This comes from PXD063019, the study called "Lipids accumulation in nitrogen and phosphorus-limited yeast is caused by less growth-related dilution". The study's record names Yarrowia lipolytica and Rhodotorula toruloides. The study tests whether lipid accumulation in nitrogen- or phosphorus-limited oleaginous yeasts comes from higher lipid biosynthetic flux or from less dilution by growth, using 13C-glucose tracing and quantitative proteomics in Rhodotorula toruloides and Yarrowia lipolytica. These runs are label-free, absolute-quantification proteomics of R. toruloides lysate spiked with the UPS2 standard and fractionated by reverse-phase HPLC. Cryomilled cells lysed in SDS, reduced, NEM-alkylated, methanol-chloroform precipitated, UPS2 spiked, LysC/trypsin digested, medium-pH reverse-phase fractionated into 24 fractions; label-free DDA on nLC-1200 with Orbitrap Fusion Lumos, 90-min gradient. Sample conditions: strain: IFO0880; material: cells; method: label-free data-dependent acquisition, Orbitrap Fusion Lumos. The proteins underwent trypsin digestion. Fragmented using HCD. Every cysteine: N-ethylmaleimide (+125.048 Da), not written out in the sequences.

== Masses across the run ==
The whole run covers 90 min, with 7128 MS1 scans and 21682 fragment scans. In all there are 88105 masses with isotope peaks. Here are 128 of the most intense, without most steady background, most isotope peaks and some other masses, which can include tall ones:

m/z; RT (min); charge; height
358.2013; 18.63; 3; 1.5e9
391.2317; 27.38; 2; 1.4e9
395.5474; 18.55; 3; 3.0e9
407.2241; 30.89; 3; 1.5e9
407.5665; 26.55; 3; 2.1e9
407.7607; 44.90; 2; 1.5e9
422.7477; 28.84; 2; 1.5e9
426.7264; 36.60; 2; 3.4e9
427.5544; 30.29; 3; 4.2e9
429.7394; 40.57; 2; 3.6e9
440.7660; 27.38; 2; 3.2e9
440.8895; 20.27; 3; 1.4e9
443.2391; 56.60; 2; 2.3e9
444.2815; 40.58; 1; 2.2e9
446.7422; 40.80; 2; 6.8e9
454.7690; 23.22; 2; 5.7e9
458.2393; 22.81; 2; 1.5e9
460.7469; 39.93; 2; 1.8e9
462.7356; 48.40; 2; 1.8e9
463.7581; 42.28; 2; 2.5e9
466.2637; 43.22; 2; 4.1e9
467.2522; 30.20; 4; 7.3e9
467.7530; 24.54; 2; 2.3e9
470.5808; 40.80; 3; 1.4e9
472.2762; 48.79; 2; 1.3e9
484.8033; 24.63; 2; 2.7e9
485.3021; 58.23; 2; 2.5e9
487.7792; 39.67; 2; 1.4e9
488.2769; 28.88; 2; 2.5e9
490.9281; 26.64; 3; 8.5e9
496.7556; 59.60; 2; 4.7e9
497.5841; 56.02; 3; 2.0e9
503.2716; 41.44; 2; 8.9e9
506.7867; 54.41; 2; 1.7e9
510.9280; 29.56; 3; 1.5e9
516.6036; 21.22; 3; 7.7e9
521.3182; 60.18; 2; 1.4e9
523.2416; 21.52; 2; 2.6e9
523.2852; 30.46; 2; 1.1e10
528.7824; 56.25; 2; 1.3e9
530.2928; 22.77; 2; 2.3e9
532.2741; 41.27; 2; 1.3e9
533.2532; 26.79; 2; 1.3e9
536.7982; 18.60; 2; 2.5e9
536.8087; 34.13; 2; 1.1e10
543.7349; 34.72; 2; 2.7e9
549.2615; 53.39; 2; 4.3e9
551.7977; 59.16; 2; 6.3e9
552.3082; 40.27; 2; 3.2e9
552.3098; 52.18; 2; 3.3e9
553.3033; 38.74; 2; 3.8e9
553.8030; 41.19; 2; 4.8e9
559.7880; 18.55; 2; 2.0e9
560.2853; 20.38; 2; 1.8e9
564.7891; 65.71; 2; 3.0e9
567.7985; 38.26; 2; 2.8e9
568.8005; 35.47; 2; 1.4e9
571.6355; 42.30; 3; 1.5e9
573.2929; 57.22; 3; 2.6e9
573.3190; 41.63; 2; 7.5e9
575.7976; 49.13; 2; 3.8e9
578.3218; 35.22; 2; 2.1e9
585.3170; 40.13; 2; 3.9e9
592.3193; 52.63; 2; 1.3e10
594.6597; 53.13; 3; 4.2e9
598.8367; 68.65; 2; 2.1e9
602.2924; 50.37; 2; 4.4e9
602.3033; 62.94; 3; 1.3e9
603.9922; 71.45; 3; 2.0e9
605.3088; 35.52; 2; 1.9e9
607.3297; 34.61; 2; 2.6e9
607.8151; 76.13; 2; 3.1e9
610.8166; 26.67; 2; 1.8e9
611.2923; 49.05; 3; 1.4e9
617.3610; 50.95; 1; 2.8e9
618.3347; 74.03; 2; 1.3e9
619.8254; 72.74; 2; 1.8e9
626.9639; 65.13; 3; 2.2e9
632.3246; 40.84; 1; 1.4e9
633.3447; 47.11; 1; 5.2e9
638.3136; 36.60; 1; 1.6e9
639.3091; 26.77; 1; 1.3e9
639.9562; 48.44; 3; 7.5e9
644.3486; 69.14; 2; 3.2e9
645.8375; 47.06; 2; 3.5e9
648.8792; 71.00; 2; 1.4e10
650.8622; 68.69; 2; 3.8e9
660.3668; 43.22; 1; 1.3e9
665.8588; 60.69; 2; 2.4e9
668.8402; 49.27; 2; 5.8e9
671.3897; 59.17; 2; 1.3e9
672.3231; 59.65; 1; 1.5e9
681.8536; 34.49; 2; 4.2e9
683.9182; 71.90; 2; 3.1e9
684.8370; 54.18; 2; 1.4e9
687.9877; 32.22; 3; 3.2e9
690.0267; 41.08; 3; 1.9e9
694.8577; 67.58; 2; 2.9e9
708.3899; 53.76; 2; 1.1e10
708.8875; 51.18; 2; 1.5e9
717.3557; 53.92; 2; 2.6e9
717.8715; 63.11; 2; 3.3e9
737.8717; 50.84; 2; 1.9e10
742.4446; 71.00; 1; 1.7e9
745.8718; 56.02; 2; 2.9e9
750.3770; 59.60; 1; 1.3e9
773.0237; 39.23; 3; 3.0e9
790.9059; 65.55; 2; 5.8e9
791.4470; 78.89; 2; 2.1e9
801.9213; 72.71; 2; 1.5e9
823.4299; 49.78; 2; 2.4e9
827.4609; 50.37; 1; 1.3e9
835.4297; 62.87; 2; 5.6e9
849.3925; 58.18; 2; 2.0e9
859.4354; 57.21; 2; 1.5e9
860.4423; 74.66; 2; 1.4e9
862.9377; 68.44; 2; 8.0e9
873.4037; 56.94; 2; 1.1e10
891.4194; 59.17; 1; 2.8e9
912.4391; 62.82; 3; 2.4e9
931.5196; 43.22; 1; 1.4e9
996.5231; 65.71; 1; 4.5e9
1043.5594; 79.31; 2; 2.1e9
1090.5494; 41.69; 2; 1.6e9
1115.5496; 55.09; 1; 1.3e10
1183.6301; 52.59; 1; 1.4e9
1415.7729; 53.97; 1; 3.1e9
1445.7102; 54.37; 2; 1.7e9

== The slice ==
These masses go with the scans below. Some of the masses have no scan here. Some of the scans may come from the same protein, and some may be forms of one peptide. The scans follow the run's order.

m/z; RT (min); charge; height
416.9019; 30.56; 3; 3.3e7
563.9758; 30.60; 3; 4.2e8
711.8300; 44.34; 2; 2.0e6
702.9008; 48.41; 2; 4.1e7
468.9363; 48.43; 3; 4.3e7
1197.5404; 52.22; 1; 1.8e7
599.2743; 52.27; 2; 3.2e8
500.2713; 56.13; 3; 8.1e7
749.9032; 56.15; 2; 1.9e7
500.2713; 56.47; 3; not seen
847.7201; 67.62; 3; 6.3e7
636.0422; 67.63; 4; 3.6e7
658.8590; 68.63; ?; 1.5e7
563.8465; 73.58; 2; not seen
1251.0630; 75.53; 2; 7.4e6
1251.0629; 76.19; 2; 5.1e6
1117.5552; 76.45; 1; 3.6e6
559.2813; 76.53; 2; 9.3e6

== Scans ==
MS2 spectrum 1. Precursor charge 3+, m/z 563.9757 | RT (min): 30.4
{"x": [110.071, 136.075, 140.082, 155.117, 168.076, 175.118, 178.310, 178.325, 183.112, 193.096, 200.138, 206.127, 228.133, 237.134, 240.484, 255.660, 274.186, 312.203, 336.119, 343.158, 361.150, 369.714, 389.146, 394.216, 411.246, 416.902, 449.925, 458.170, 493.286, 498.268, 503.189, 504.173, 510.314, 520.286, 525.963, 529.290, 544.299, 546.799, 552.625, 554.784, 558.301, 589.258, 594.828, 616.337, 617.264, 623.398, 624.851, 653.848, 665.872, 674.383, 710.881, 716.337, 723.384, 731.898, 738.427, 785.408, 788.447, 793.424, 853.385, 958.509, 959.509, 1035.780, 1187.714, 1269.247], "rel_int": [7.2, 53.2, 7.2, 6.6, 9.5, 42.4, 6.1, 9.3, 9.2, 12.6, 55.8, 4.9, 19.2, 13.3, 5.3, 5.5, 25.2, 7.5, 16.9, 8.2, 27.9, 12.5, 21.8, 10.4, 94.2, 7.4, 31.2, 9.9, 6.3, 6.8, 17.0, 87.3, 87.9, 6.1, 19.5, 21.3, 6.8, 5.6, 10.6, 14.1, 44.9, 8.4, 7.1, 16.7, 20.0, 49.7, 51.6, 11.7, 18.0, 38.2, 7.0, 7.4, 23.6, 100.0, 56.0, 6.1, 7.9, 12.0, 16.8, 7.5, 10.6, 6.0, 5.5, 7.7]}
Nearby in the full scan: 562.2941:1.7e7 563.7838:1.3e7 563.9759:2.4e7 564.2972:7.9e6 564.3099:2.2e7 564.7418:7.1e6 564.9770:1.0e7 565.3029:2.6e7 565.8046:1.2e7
Peptide matches:
#1 NLDVPRPQPASSRPR	high, 90%
From: Proteophosphoglycan ppg4 (FGENESH: predicted gene_12.35, A0A0K3CK00)
Interpreted peaks:
y1: 175.118
y9 2+: 498.268
y11 2+: 624.851
y12 2+: 674.383
y12 3+: 449.925
y13 2+: 731.898
y14 2+: 788.447
y14 3+: 525.963
b2: 228.133
b3: 343.158
y3-NH3: 411.246
y3-NH3 2+: 206.127
y11-NH3 2+: 616.337
y12-NH3 2+: 665.872
y13-NH3 2+: 723.384
a2: 200.138
p-NH3 3+: 558.301

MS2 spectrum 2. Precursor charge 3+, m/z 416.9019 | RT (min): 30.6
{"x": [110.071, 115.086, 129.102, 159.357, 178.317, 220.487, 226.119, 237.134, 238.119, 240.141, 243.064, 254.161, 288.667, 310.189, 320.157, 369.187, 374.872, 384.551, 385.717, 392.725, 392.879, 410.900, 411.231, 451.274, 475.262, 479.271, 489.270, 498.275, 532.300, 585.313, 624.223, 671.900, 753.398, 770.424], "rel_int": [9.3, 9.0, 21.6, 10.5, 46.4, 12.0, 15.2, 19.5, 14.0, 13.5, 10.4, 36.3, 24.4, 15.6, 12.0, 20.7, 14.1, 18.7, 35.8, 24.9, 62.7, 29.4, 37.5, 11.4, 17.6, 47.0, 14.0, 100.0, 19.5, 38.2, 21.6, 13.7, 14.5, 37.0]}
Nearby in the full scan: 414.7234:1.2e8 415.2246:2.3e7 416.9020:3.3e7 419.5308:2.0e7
Peptide matches:
#1 PRPQPASSRPR	moderate, 70%
From: Proteophosphoglycan ppg4 (FGENESH: predicted gene_12.35, A0A0K3CK00), if the peptide is right
Interpreted peaks:
y7: 770.424
y7 2+: 385.717
y9 2+: 498.275
y10 3+: 384.551
b2: 254.161
b4: 479.271
b4 2+: 240.141
b5 2+: 288.667
b9 2+: 489.270
y5-NH3: 585.313
y7-NH3: 753.398
b2-NH3: 237.134
a4: 451.274
p-H2O 3+: 410.900
p-NH3 3+: 411.231
internal PQ: 226.119

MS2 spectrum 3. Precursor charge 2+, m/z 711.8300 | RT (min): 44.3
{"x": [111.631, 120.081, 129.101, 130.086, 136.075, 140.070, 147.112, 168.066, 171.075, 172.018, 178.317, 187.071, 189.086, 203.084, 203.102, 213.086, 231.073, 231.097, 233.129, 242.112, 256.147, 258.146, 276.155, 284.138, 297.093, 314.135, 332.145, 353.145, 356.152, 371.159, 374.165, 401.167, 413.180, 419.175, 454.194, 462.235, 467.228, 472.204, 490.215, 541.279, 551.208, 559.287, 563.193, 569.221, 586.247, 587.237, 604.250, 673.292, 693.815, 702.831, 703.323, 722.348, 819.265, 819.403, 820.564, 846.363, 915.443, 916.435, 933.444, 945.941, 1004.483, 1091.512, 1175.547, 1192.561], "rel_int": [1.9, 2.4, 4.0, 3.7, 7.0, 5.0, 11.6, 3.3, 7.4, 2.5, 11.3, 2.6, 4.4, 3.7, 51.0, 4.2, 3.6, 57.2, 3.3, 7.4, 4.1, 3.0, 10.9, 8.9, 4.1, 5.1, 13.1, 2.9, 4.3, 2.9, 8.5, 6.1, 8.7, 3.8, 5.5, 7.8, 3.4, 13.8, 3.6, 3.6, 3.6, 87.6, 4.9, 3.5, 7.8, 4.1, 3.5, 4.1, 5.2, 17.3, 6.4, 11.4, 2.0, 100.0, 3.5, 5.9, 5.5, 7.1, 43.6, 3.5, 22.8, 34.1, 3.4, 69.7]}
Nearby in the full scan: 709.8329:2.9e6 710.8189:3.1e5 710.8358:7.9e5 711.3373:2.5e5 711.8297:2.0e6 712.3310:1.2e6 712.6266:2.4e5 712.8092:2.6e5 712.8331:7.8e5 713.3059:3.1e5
Peptide matches:
#1 TQ[Deamidated]TSANPYPWEK	very high, 98%
From: Proteophosphoglycan ppg4 (FGENESH: predicted gene_12.35, A0A0K3CK00)
Interpreted peaks:
y1: 147.112
y2: 276.155
y3: 462.235
y4: 559.287
y5: 722.348
y6: 819.403
y7: 933.444
y7 2+: 467.228
y8: 1004.483
y9: 1091.512
y10: 1192.561
b2: 231.097
b3: 332.145
b4: 419.175
b5: 490.215
b6: 604.250
y1-H2O: 129.101
y1-NH3: 130.086
y2-H2O: 258.146
y4-H2O: 541.279
y7-H2O: 915.443
y10-NH3: 1175.547
b2-H2O: 213.086
b3-H2O: 314.135
b4-H2O: 401.167
b5-H2O: 472.204
b6-H2O: 586.247
b6-NH3: 587.237
b8-H2O: 846.363
a2: 203.102
p-H2O 2+: 702.831
p-NH3 2+: 703.323
internal TS-H2O: 171.075
internal TS: 189.086
internal PW: 284.138
internal TSAN: 374.165
internal PWE: 413.180
internal PYPWE: 673.292
immonium Y: 136.075

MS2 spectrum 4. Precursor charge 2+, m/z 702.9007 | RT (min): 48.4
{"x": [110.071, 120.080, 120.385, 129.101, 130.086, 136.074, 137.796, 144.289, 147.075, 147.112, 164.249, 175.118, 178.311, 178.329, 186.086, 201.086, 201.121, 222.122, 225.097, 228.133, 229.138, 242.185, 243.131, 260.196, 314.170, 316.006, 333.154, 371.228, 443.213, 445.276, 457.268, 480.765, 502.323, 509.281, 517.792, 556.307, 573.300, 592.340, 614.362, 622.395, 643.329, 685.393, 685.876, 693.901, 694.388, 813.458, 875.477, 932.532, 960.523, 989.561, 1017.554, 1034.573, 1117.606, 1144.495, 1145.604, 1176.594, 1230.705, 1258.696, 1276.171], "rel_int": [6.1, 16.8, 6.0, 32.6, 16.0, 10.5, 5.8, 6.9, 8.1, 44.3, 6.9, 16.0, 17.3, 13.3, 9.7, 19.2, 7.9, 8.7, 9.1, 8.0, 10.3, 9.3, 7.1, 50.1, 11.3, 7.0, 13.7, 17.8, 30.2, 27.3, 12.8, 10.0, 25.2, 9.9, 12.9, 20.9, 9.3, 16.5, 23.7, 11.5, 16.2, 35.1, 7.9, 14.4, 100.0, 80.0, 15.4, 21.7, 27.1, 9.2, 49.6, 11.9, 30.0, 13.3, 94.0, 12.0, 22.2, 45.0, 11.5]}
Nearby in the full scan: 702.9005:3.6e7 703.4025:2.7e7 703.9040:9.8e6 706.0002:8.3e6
Peptide matches:
#1 RGISTVAQFGQLK	very high, 99%
From: BY PROTMAP: gi|472582588|gb|EMS20266.1| translocation protein SEC63 [Rhodosporidium toruloides NP11] gi|647399092|emb|CDR43531.1| RHTO0S08e02718g1_1 [Rhodosporidium toruloides] (FGENESH: predicted gene_5.366, A0A0K3CEI6)
Interpreted peaks:
y1: 147.112
y2: 260.196
y4: 445.276
y5: 592.340
b6: 614.362
b7: 685.393
b8: 813.458
b9: 960.523
b9 2+: 480.765
b10: 1017.554
b10 2+: 509.281
b11: 1145.604
b11 2+: 573.300
b12: 1258.696
y1-H2O: 129.101
y1-NH3: 130.086
y2-H2O: 242.185
y3-NH3: 371.228
y12-H2O: 1230.705
a9: 932.532
a11: 1117.606
p-H2O 2+: 693.901
p-NH3 2+: 694.388
internal GQ: 186.086
internal QFG: 333.154
immonium F: 120.080

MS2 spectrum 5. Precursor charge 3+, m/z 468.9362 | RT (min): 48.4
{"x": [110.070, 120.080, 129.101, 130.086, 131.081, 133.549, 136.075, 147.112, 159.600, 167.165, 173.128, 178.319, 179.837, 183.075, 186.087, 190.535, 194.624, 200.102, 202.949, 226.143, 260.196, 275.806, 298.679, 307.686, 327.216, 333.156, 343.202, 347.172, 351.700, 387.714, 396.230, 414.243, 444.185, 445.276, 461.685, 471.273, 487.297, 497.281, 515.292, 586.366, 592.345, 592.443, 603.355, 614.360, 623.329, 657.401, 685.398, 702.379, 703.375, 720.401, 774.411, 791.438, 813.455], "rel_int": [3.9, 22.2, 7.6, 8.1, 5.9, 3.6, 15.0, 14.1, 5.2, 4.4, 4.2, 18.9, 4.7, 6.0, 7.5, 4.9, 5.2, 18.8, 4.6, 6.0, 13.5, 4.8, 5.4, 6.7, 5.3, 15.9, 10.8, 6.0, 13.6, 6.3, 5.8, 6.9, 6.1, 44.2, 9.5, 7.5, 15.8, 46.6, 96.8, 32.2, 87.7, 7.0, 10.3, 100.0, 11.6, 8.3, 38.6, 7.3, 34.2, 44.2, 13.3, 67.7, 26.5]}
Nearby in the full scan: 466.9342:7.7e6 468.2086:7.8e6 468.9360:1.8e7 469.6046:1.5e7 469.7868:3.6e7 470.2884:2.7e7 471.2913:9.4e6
Same neutral mass as scan 4, in a different charge state and at about the same time. Recurring here: that scan's b6, b7, b8, y1, y2, y4 and y5.
Peptide matches:
#1 RGISTVAQFGQLK	very high, 99%
From: BY PROTMAP: gi|472582588|gb|EMS20266.1| translocation protein SEC63 [Rhodosporidium toruloides NP11] gi|647399092|emb|CDR43531.1| RHTO0S08e02718g1_1 [Rhodosporidium toruloides] (FGENESH: predicted gene_5.366, A0A0K3CEI6)
Interpreted peaks:
y1: 147.112
y2: 260.196
y4: 445.276
y5: 592.345
y6: 720.401
y7: 791.438
b3: 327.216
b4: 414.243
b5: 515.292
b6: 614.360
b6 2+: 307.686
b7: 685.398
b7 2+: 343.202
b8: 813.455
y1-H2O: 129.101
y1-NH3: 130.086
y6-NH3: 703.375
y7-NH3: 774.411
y7-NH3 2+: 387.714
b5-H2O: 497.281
b6-H2O 2+: 298.679
a5: 487.297
a6: 586.366
a7: 657.401
internal GQ: 186.087
internal AQ: 200.102
internal QFG: 333.156
internal AQF: 347.172
immonium F: 120.080

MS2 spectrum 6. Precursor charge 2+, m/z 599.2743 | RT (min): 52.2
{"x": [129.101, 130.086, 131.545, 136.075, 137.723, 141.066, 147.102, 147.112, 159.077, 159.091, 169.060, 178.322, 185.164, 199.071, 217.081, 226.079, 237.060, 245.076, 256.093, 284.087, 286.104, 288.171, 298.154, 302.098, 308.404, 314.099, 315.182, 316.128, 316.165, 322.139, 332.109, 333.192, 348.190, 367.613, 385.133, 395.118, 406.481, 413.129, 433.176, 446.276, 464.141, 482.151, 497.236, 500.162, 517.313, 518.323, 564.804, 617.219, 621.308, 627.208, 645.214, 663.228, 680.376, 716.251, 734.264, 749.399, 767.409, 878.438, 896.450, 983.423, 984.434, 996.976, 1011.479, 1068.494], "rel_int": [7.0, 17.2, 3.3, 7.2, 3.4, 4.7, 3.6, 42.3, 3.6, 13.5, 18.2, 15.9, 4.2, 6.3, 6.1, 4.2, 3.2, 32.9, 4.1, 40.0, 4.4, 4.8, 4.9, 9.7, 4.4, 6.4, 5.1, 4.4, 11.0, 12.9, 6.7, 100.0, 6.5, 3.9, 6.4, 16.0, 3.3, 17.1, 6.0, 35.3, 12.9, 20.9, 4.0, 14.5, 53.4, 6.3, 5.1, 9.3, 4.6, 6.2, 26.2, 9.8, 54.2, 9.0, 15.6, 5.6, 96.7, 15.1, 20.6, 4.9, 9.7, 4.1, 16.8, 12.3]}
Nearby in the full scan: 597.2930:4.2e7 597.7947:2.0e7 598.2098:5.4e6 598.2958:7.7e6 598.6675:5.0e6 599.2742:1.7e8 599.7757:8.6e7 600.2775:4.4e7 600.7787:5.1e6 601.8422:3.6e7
Peptide matches:
#1 EGDESYALWK	very high, 99%
From: Glutamate pyruvate transaminase (FGENESH: predicted gene_10.293, A0A0K3CM97)
Interpreted peaks:
y1: 147.112
y2: 333.192
y3: 446.276
y4: 517.313
y5: 680.376
y6: 767.409
y7: 896.450
y8: 1011.479
y9: 1068.494
b3: 302.098
y1-H2O: 129.101
y1-NH3: 130.086
y2-H2O: 315.182
y2-NH3: 316.165
y6-H2O: 749.399
y7-H2O: 878.438
y8-H2O 2+: 497.236
b2-H2O: 169.060
b3-H2O: 284.087
b4-H2O: 413.129
b5-H2O: 500.162
b6-H2O: 663.228
b7-H2O: 734.264
a2: 159.077
internal ES-H2O: 199.071
internal ES: 217.081
internal DE: 245.076
internal DES-H2O: 314.099
internal SYA: 322.139
internal DES: 332.109
internal YAL: 348.190
immonium Y: 136.075
immonium W: 159.091

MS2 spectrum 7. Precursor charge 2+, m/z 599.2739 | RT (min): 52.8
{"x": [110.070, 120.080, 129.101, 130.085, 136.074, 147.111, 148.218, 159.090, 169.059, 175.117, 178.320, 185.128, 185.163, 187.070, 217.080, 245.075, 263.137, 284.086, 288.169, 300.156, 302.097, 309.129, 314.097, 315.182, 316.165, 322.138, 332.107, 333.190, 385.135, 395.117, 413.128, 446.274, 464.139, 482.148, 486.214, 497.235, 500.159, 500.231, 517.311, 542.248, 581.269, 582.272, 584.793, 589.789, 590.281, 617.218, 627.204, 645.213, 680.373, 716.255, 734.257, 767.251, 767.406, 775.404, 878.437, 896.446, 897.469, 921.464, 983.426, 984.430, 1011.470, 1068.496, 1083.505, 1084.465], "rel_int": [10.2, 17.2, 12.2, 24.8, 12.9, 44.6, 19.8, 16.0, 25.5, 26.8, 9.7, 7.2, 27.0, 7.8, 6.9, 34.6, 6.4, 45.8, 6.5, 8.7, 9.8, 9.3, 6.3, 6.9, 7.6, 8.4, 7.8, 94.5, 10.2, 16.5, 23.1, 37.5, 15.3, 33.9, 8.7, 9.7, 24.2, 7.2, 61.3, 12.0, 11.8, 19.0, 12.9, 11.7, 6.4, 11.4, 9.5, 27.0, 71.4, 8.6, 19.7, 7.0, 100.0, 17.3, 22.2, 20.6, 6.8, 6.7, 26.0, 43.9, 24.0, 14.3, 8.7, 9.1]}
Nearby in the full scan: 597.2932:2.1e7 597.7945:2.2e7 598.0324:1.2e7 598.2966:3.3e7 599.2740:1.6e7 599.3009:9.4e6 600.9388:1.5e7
The same precursor as scan 6. Recurring here: that scan's y2, y3, y4, y5, y6, y7, y8 and y9.
Peptide matches:
#1 EGDESYALWK	very high, 99%
From: Glutamate pyruvate transaminase (FGENESH: predicted gene_10.293, A0A0K3CM97)
Interpreted peaks:
y1: 147.111
y2: 333.190
y3: 446.274
y4: 517.311
y5: 680.373
y6: 767.406
y7: 896.446
y8: 1011.470
y9: 1068.496
b2: 187.070
b3: 302.097
y1-H2O: 129.101
y1-NH3: 130.085
y2-H2O: 315.182
y2-NH3: 316.165
y7-H2O: 878.437
y8-H2O 2+: 497.235
b2-H2O: 169.059
b3-H2O: 284.086
b4-H2O: 413.128
b5-H2O: 500.159
b7-H2O: 734.257
internal AL: 185.128
internal ES: 217.080
internal DE: 245.075
internal DES-H2O: 314.097
internal SYA: 322.138
internal DES: 332.107
immonium Y: 136.074
immonium W: 159.090

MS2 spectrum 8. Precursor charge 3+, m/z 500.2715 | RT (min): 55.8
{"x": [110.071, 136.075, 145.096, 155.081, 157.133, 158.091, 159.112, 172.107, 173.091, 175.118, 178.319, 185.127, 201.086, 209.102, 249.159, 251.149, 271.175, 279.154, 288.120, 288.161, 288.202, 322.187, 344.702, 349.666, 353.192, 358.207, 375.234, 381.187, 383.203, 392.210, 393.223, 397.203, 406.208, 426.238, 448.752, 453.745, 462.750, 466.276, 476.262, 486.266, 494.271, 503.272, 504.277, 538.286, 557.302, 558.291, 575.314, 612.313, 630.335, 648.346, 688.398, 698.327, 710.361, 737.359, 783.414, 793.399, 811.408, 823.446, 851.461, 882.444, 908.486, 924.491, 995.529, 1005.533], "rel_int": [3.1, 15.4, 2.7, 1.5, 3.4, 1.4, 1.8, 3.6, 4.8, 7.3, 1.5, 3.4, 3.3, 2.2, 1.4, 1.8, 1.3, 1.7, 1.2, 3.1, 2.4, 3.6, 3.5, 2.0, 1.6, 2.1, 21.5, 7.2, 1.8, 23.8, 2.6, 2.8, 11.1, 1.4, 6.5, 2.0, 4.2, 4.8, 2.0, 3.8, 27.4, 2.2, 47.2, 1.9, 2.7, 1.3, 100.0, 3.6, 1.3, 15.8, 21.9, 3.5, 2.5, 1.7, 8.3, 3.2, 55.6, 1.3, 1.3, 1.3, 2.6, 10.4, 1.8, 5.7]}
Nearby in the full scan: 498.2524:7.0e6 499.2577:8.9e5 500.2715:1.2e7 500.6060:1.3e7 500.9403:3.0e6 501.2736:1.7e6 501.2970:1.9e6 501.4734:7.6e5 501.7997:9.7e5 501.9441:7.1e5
Peptide matches:
#1 TAAHLPGYLAESLR	very high, 99%
From: Proteophosphoglycan ppg4 (FGENESH: predicted gene_12.35, A0A0K3CK00)
Interpreted peaks:
y1: 175.118
y2: 288.202
y3: 375.234
y4: 504.277
y5: 575.314
y5 2+: 288.161
y6: 688.398
y6 2+: 344.702
y7: 851.461
y7 2+: 426.238
y8: 908.486
y9: 1005.533
y9 2+: 503.272
b2: 173.091
b4: 381.187
b5: 494.271
b7: 648.346
b8: 811.408
b8 2+: 406.208
b9: 924.491
b9 2+: 462.750
b10: 995.529
y1-NH3: 158.091
y2-NH3: 271.175
y3-NH3: 358.207
y4-H2O: 486.266
y5-H2O: 557.302
y5-NH3: 558.291
y5-H2O 2+: 279.154
b2-H2O: 155.081
b5-H2O: 476.262
b7-H2O: 630.335
b8-H2O: 793.399
b8-H2O 2+: 397.203
b9-H2O 2+: 453.745
a2: 145.096
a4: 353.192
a5: 466.276
a8: 783.414
internal LA-CO: 157.133
internal LA: 185.127
internal AE: 201.086
internal AH: 209.102
internal HL: 251.149
internal AES: 288.120
internal AHL: 322.187
internal AAHL: 393.223
immonium H: 110.071
immonium Y: 136.075

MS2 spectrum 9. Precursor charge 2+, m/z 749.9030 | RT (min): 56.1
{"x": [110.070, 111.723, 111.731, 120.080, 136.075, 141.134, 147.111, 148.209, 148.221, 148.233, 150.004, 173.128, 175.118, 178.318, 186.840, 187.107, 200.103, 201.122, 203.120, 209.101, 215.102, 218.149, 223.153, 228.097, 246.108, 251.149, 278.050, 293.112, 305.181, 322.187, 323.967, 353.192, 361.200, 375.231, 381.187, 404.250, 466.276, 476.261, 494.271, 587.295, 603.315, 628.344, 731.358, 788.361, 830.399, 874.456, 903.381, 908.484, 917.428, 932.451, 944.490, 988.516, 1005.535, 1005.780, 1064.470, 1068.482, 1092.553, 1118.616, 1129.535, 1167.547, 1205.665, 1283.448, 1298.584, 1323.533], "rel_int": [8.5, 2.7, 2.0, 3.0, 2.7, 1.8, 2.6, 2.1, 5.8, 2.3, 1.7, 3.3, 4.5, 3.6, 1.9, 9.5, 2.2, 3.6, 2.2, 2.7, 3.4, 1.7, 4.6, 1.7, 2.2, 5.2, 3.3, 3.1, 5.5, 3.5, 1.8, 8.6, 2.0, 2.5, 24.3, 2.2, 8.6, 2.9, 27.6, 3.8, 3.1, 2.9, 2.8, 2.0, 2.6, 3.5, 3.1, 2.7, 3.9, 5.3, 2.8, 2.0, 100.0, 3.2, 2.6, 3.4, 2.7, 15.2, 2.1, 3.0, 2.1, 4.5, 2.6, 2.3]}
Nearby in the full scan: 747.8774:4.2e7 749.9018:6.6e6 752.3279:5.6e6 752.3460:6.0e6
The same neutral mass as scan 8, in a different charge state and at about the same time. Recurring here: scan 8's b4, b5, y1, y3, y8 and y9.
Peptide matches:
#1 TAAHLPGYLAESLR	high, 90%
From: Proteophosphoglycan ppg4 (FGENESH: predicted gene_12.35, A0A0K3CK00)
Interpreted peaks:
y1: 175.118
y3: 375.231
y8: 908.484
y9: 1005.535
y10: 1118.616
y11 2+: 628.344
b4: 381.187
b5: 494.271
y9-NH3: 988.516
b5-H2O: 476.261
a4: 353.192
a5: 466.276
internal SL-CO: 173.128
internal SL: 201.122
internal AH: 209.101
internal HL-CO: 223.153
internal HL: 251.149
internal AHL: 322.187
immonium H: 110.070
immonium Y: 136.075

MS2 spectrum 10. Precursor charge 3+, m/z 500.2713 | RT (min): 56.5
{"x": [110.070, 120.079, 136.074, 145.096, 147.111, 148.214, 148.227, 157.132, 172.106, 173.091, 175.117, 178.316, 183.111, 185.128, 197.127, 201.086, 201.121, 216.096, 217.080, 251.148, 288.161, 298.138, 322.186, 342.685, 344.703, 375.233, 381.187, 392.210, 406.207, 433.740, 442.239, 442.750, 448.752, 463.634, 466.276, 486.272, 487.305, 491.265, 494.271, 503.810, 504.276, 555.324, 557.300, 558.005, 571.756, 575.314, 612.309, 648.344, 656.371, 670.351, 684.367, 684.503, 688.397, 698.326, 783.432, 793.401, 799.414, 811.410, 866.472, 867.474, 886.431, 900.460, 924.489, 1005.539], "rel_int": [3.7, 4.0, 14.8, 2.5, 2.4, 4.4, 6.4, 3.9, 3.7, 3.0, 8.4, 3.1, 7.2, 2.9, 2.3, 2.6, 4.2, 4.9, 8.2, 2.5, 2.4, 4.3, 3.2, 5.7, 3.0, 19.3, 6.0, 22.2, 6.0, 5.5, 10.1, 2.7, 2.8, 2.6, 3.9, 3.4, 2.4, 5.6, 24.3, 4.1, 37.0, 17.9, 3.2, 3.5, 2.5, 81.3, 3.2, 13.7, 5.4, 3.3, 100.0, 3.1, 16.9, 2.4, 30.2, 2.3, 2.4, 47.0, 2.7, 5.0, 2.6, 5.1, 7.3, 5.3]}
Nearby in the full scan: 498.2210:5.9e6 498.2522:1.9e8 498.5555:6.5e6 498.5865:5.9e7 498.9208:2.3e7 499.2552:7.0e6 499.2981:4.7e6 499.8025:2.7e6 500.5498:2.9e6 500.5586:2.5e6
Same precursor as scan 8. The peaks in common include scan 8's y1, y3, y4, y5, y5 2+, y6, y6 2+ and y9.
Peptide matches:
#1 TAAHLPGYLAESLR	very high, 99%
From: Proteophosphoglycan ppg4 (FGENESH: predicted gene_12.35, A0A0K3CK00)
Interpreted peaks:
y1: 175.117
y3: 375.233
y4: 504.276
y5: 575.314
y5 2+: 288.161
y6: 688.397
y6 2+: 344.703
y9: 1005.539
b2: 173.091
b4: 381.187
b5: 494.271
b7: 648.344
b8: 811.410
b8 2+: 406.207
b9: 924.489
y5-H2O: 557.300
b8-H2O: 793.401
a2: 145.096
a5: 466.276
internal LA-CO: 157.132
internal SL-H2O: 183.111
internal LA: 185.128
internal AE: 201.086
internal SL: 201.121
internal ES: 217.080
internal HL: 251.148
internal AHL: 322.186
immonium H: 110.070
immonium Y: 136.074

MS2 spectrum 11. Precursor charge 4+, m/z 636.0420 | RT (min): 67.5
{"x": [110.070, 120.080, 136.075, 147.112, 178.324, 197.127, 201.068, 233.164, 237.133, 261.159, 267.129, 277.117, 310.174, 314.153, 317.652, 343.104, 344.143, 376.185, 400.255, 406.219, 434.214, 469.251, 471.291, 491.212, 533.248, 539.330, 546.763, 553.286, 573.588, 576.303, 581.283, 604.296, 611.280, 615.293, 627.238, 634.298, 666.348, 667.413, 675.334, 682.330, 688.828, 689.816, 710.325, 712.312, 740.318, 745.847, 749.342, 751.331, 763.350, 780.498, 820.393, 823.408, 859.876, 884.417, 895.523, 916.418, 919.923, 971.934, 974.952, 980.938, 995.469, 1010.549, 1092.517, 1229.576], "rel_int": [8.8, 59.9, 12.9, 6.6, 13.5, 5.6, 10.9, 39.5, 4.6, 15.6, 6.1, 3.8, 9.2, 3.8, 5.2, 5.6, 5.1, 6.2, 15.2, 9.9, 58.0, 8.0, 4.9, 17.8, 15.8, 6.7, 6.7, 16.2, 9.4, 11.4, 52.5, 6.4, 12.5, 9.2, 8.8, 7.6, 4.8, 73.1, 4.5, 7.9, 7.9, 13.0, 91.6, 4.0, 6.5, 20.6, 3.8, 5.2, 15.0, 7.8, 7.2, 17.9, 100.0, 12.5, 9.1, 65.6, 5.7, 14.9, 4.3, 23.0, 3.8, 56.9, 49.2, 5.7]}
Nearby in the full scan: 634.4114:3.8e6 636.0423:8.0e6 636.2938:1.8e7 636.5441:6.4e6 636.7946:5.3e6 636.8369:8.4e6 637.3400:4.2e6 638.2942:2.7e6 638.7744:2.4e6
Peptide matches:
#1 RGGYFELCNFHPEAEEQVYK	very high, 99%
From: Glutamate pyruvate transaminase (FGENESH: predicted gene_10.293, A0A0K3CM97)
Interpreted peaks:
y1: 147.112
y2: 310.174
y5: 666.348
y8: 995.469
y9: 1092.517
y9 2+: 546.763
y10: 1229.576
y10 2+: 615.293
y11 2+: 688.828
y12 2+: 745.847
y13 2+: 859.876
y13 3+: 573.588
y14 2+: 916.418
y14 3+: 611.280
y15 2+: 980.938
b4: 434.214
b5: 581.283
b6: 710.325
b7: 823.408
y15-H2O 2+: 971.934
a4: 406.219
a5: 553.286
a6: 682.330
internal FE: 277.117
internal CN: 343.104
internal CNFH: 627.238
immonium H: 110.070
immonium F: 120.080
immonium Y: 136.075
Likely co-fragmented peptide: FIDDLPVAPGVK (2+), giving b2 261.159, b3 376.185, y4 400.255, y5 471.291, b4 491.212, b5 604.296, y7 667.413, y8 780.498, y9 895.523, y10 1010.549

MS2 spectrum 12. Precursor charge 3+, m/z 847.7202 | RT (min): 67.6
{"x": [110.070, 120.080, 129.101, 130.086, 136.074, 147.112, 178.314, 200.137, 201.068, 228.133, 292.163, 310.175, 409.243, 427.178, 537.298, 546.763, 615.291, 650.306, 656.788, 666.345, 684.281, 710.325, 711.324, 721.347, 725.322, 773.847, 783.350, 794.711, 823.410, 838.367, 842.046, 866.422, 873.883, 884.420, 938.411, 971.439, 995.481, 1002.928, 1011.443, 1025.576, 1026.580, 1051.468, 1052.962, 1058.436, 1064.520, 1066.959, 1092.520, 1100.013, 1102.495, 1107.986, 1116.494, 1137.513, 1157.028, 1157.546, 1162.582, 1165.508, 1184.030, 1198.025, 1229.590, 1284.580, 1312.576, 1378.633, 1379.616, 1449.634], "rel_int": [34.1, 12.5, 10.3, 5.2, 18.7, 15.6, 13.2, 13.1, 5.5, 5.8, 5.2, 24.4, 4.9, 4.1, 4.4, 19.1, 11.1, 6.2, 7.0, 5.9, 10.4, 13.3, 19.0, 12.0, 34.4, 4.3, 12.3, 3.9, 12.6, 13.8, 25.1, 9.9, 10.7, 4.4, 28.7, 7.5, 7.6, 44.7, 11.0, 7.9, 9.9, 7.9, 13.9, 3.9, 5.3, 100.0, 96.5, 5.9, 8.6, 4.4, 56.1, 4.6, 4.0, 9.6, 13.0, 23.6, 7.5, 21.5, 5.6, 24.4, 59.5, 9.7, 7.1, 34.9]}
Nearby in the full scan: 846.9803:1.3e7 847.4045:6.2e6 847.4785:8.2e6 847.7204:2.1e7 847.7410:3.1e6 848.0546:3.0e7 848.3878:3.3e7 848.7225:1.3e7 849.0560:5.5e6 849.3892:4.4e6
The same neutral mass as scan 11, in a different charge state and at about the same time. The peaks in common include that scan's b7, y1, y2, y5, y9, y9 2+, y10 and y10 2+.
Peptide matches:
#1 RGGYFELCNFHPEAEEQVYK	very high, 99%
From: Glutamate pyruvate transaminase (FGENESH: predicted gene_10.293, A0A0K3CM97)
Interpreted peaks:
y1: 147.112
y2: 310.175
y3: 409.243
y4: 537.298
y5: 666.345
y7: 866.422
y9: 1092.520
y9 2+: 546.763
y10: 1229.590
y10 2+: 615.291
b6: 710.325
b7: 823.410
b8: 1051.468
b9: 1165.508
b10: 1312.576
b10 2+: 656.788
b11: 1449.634
b11 2+: 725.322
b12 2+: 773.847
b13 2+: 838.367
b14 2+: 873.883
b15 2+: 938.411
b16 2+: 1002.928
b17 2+: 1066.959
b18 2+: 1116.494
b19 2+: 1198.025
y1-H2O: 129.101
y1-NH3: 130.086
y2-H2O: 292.163
y19-H2O 2+: 1184.030
b17-NH3 2+: 1058.436
b18-NH3 2+: 1107.986
a9: 1137.513
a10: 1284.580
p-NH3 3+: 842.046
internal PEAEEQ: 684.281
immonium H: 110.070
immonium F: 120.080
immonium Y: 136.074
Likely co-fragmented peptide: NLDAALEAHQVPYFSYAGSSNASK (3+), giving b2 228.133, y7 650.306, y8 721.347, y10 971.439, b11 1162.582, y13 1378.633

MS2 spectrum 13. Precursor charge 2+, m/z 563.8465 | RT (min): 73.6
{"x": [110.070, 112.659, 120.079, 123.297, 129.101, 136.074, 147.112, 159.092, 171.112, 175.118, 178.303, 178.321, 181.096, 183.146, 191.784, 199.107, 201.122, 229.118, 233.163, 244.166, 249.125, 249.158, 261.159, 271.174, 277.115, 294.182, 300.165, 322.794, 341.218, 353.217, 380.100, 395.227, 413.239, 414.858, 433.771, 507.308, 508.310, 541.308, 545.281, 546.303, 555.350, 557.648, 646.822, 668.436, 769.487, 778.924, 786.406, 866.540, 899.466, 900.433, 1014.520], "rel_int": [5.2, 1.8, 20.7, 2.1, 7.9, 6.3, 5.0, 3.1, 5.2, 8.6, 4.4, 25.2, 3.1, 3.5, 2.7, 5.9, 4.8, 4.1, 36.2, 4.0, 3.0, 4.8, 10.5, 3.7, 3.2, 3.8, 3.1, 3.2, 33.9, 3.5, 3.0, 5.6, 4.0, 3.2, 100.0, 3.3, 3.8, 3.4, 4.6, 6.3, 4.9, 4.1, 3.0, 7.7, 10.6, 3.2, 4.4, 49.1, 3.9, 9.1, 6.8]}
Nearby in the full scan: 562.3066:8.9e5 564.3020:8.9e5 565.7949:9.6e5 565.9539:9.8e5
Peptide matches:
#1 LFPTITIPPK	very high, 99%
From: Glutamate pyruvate transaminase (FGENESH: predicted gene_10.293, A0A0K3CM97)
Interpreted peaks:
y1: 147.112
y2: 244.166
y3: 341.218
y5: 555.350
y6: 668.436
y7: 769.487
y8: 866.540
y8 2+: 433.771
y9 2+: 507.308
b2: 261.159
y1-H2O: 129.101
a2: 233.163
internal PT-CO: 171.112
internal PT-H2O: 181.096
internal PT: 199.107
internal PTIT: 413.239
immonium F: 120.079

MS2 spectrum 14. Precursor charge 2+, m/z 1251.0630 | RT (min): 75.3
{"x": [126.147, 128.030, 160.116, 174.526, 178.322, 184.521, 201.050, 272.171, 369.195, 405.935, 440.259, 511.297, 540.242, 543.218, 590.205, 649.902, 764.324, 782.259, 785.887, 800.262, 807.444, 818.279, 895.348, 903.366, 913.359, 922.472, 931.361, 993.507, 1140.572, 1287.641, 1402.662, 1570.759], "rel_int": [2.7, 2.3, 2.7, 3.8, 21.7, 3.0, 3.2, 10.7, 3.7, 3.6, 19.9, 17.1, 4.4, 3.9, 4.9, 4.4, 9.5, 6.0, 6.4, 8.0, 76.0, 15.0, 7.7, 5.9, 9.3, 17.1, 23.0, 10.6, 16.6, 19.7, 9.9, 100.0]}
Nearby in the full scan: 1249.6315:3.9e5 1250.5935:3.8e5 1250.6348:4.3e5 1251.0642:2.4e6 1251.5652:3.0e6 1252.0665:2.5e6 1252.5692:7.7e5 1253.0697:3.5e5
Peptide matches:
#1 EEDESGGGGLPADFFADPAQAPAPR	very high, 99%
From: Uncharacterized protein (FGENESH: predicted gene_14.75, A0A0K3CLY1)
Interpreted peaks:
y2: 272.171
y4: 440.259
y5: 511.297
y8: 807.444
y9: 922.472
y10: 993.507
y11: 1140.572
y12: 1287.641
y13: 1402.662
y15: 1570.759
y15 2+: 785.887
b9: 818.279
b10: 931.361
b9-H2O: 800.262
b10-H2O: 913.359
a10: 903.366

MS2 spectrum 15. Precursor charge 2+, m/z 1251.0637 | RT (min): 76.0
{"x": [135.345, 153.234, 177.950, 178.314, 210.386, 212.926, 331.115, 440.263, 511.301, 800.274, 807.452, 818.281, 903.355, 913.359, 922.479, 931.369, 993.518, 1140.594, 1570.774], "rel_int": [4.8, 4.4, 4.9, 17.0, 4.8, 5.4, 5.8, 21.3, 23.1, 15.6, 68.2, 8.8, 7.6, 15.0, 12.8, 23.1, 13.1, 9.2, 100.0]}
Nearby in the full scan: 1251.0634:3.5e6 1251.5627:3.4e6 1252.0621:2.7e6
The same precursor as scan 14. Shared peaks include scan 14's b10, y4, y5, y8, y9, y10, y11 and y15.
Peptide matches:
#1 EEDESGGGGLPADFFADPAQAPAPR	high, 90%
From: Uncharacterized protein (FGENESH: predicted gene_14.75, A0A0K3CLY1)
Interpreted peaks:
y4: 440.263
y5: 511.301
y8: 807.452
y9: 922.479
y10: 993.518
y11: 1140.594
y15: 1570.774
b9: 818.281
b10: 931.369
b9-H2O: 800.274
b10-H2O: 913.359

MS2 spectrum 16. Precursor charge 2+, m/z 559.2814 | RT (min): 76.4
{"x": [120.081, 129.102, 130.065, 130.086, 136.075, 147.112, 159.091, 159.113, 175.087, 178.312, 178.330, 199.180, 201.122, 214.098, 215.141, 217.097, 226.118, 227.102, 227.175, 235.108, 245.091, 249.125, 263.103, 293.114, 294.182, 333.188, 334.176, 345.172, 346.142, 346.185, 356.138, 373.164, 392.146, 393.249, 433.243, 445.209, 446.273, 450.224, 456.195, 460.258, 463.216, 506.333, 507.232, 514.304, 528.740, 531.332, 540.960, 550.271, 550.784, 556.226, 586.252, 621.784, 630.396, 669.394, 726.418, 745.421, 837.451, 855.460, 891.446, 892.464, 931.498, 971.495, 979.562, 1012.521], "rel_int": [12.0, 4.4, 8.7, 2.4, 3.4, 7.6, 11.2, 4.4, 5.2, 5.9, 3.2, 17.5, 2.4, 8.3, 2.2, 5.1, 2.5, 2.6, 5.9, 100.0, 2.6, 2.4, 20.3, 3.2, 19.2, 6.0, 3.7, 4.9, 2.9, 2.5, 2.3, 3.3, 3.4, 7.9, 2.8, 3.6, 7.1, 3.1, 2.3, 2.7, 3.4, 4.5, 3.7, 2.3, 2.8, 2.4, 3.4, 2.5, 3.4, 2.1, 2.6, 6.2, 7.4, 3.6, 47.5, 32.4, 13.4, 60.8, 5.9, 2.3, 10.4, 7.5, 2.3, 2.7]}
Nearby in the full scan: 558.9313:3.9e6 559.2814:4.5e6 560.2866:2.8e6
Peptide matches:
#1 DFEGYLVFK	very high, 99%
From: Proteophosphoglycan ppg4 (FGENESH: predicted gene_12.35, A0A0K3CK00)
Interpreted peaks:
y1: 147.112
y2: 294.182
y3: 393.249
y4: 506.333
y5: 669.394
y6: 726.418
y7: 855.460
b2: 263.103
b3: 392.146
y1-H2O: 129.102
y1-NH3: 130.086
y7-H2O: 837.451
b2-H2O: 245.091
a2: 235.108
p-H2O 2+: 550.271
internal GYL: 334.176
internal GYLV: 433.243
internal EGYL: 463.216
immonium F: 120.081
immonium Y: 136.075

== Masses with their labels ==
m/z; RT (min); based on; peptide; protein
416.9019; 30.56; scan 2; PRPQPASSRPR (uncertain); Proteophosphoglycan ppg4 (A0A0K3CK00), if the peptide is right
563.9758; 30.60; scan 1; NLDVPRPQPASSRPR; Proteophosphoglycan ppg4 (A0A0K3CK00)
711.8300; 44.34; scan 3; TQ[Deamidated]TSANPYPWEK; Proteophosphoglycan ppg4 (A0A0K3CK00)
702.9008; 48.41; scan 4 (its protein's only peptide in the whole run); RGISTVAQFGQLK; BY PROTMAP: gi|472582588|gb|EMS20266.1| translocation protein SEC63 [Rhodosporidium toruloides NP11] gi|647399092|emb|CDR43531.1| RHTO0S08e02718g1_1 [Rhodosporidium toruloides] (A0A0K3CEI6) (rests on one peptide)
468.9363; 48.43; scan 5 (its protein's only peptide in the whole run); RGISTVAQFGQLK; BY PROTMAP: gi|472582588|gb|EMS20266.1| translocation protein SEC63 [Rhodosporidium toruloides NP11] gi|647399092|emb|CDR43531.1| RHTO0S08e02718g1_1 [Rhodosporidium toruloides] (A0A0K3CEI6) (rests on one peptide)
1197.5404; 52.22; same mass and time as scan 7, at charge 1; EGDESYALWK; Glutamate pyruvate transaminase (A0A0K3CM97)
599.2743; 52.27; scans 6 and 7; EGDESYALWK; Glutamate pyruvate transaminase (A0A0K3CM97)
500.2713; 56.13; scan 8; TAAHLPGYLAESLR; Proteophosphoglycan ppg4 (A0A0K3CK00)
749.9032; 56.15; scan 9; TAAHLPGYLAESLR; Proteophosphoglycan ppg4 (A0A0K3CK00)
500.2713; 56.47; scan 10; TAAHLPGYLAESLR; Proteophosphoglycan ppg4 (A0A0K3CK00)
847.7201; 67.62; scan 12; RGGYFELCNFHPEAEEQVYK; Glutamate pyruvate transaminase (A0A0K3CM97)
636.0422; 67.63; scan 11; RGGYFELCNFHPEAEEQVYK; Glutamate pyruvate transaminase (A0A0K3CM97)
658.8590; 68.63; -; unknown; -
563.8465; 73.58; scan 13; LFPTITIPPK; Glutamate pyruvate transaminase (A0A0K3CM97)
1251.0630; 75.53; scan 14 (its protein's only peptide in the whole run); EEDESGGGGLPADFFADPAQAPAPR; Uncharacterized protein (A0A0K3CLY1) (rests on one peptide)
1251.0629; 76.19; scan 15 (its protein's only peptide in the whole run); EEDESGGGGLPADFFADPAQAPAPR; Uncharacterized protein (A0A0K3CLY1) (rests on one peptide)
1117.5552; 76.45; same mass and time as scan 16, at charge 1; DFEGYLVFK; Proteophosphoglycan ppg4 (A0A0K3CK00)
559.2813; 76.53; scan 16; DFEGYLVFK; Proteophosphoglycan ppg4 (A0A0K3CK00)

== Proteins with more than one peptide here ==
- Scans 1, 3, 8, 9, 10 and 16: 4 peptides of Proteophosphoglycan ppg4 (FGENESH: predicted gene_12.35, A0A0K3CK00). These scans cover residues 18-32, 92-100, 147-160 and 347-358 of its 449 residues. Scan 2 may belong here too.
- Scans 6, 7, 11, 12 and 13: 3 peptides of Glutamate pyruvate transaminase (FGENESH: predicted gene_10.293, A0A0K3CM97). These scans cover residues 360-379, 404-413 and 451-460 of its 531 residues.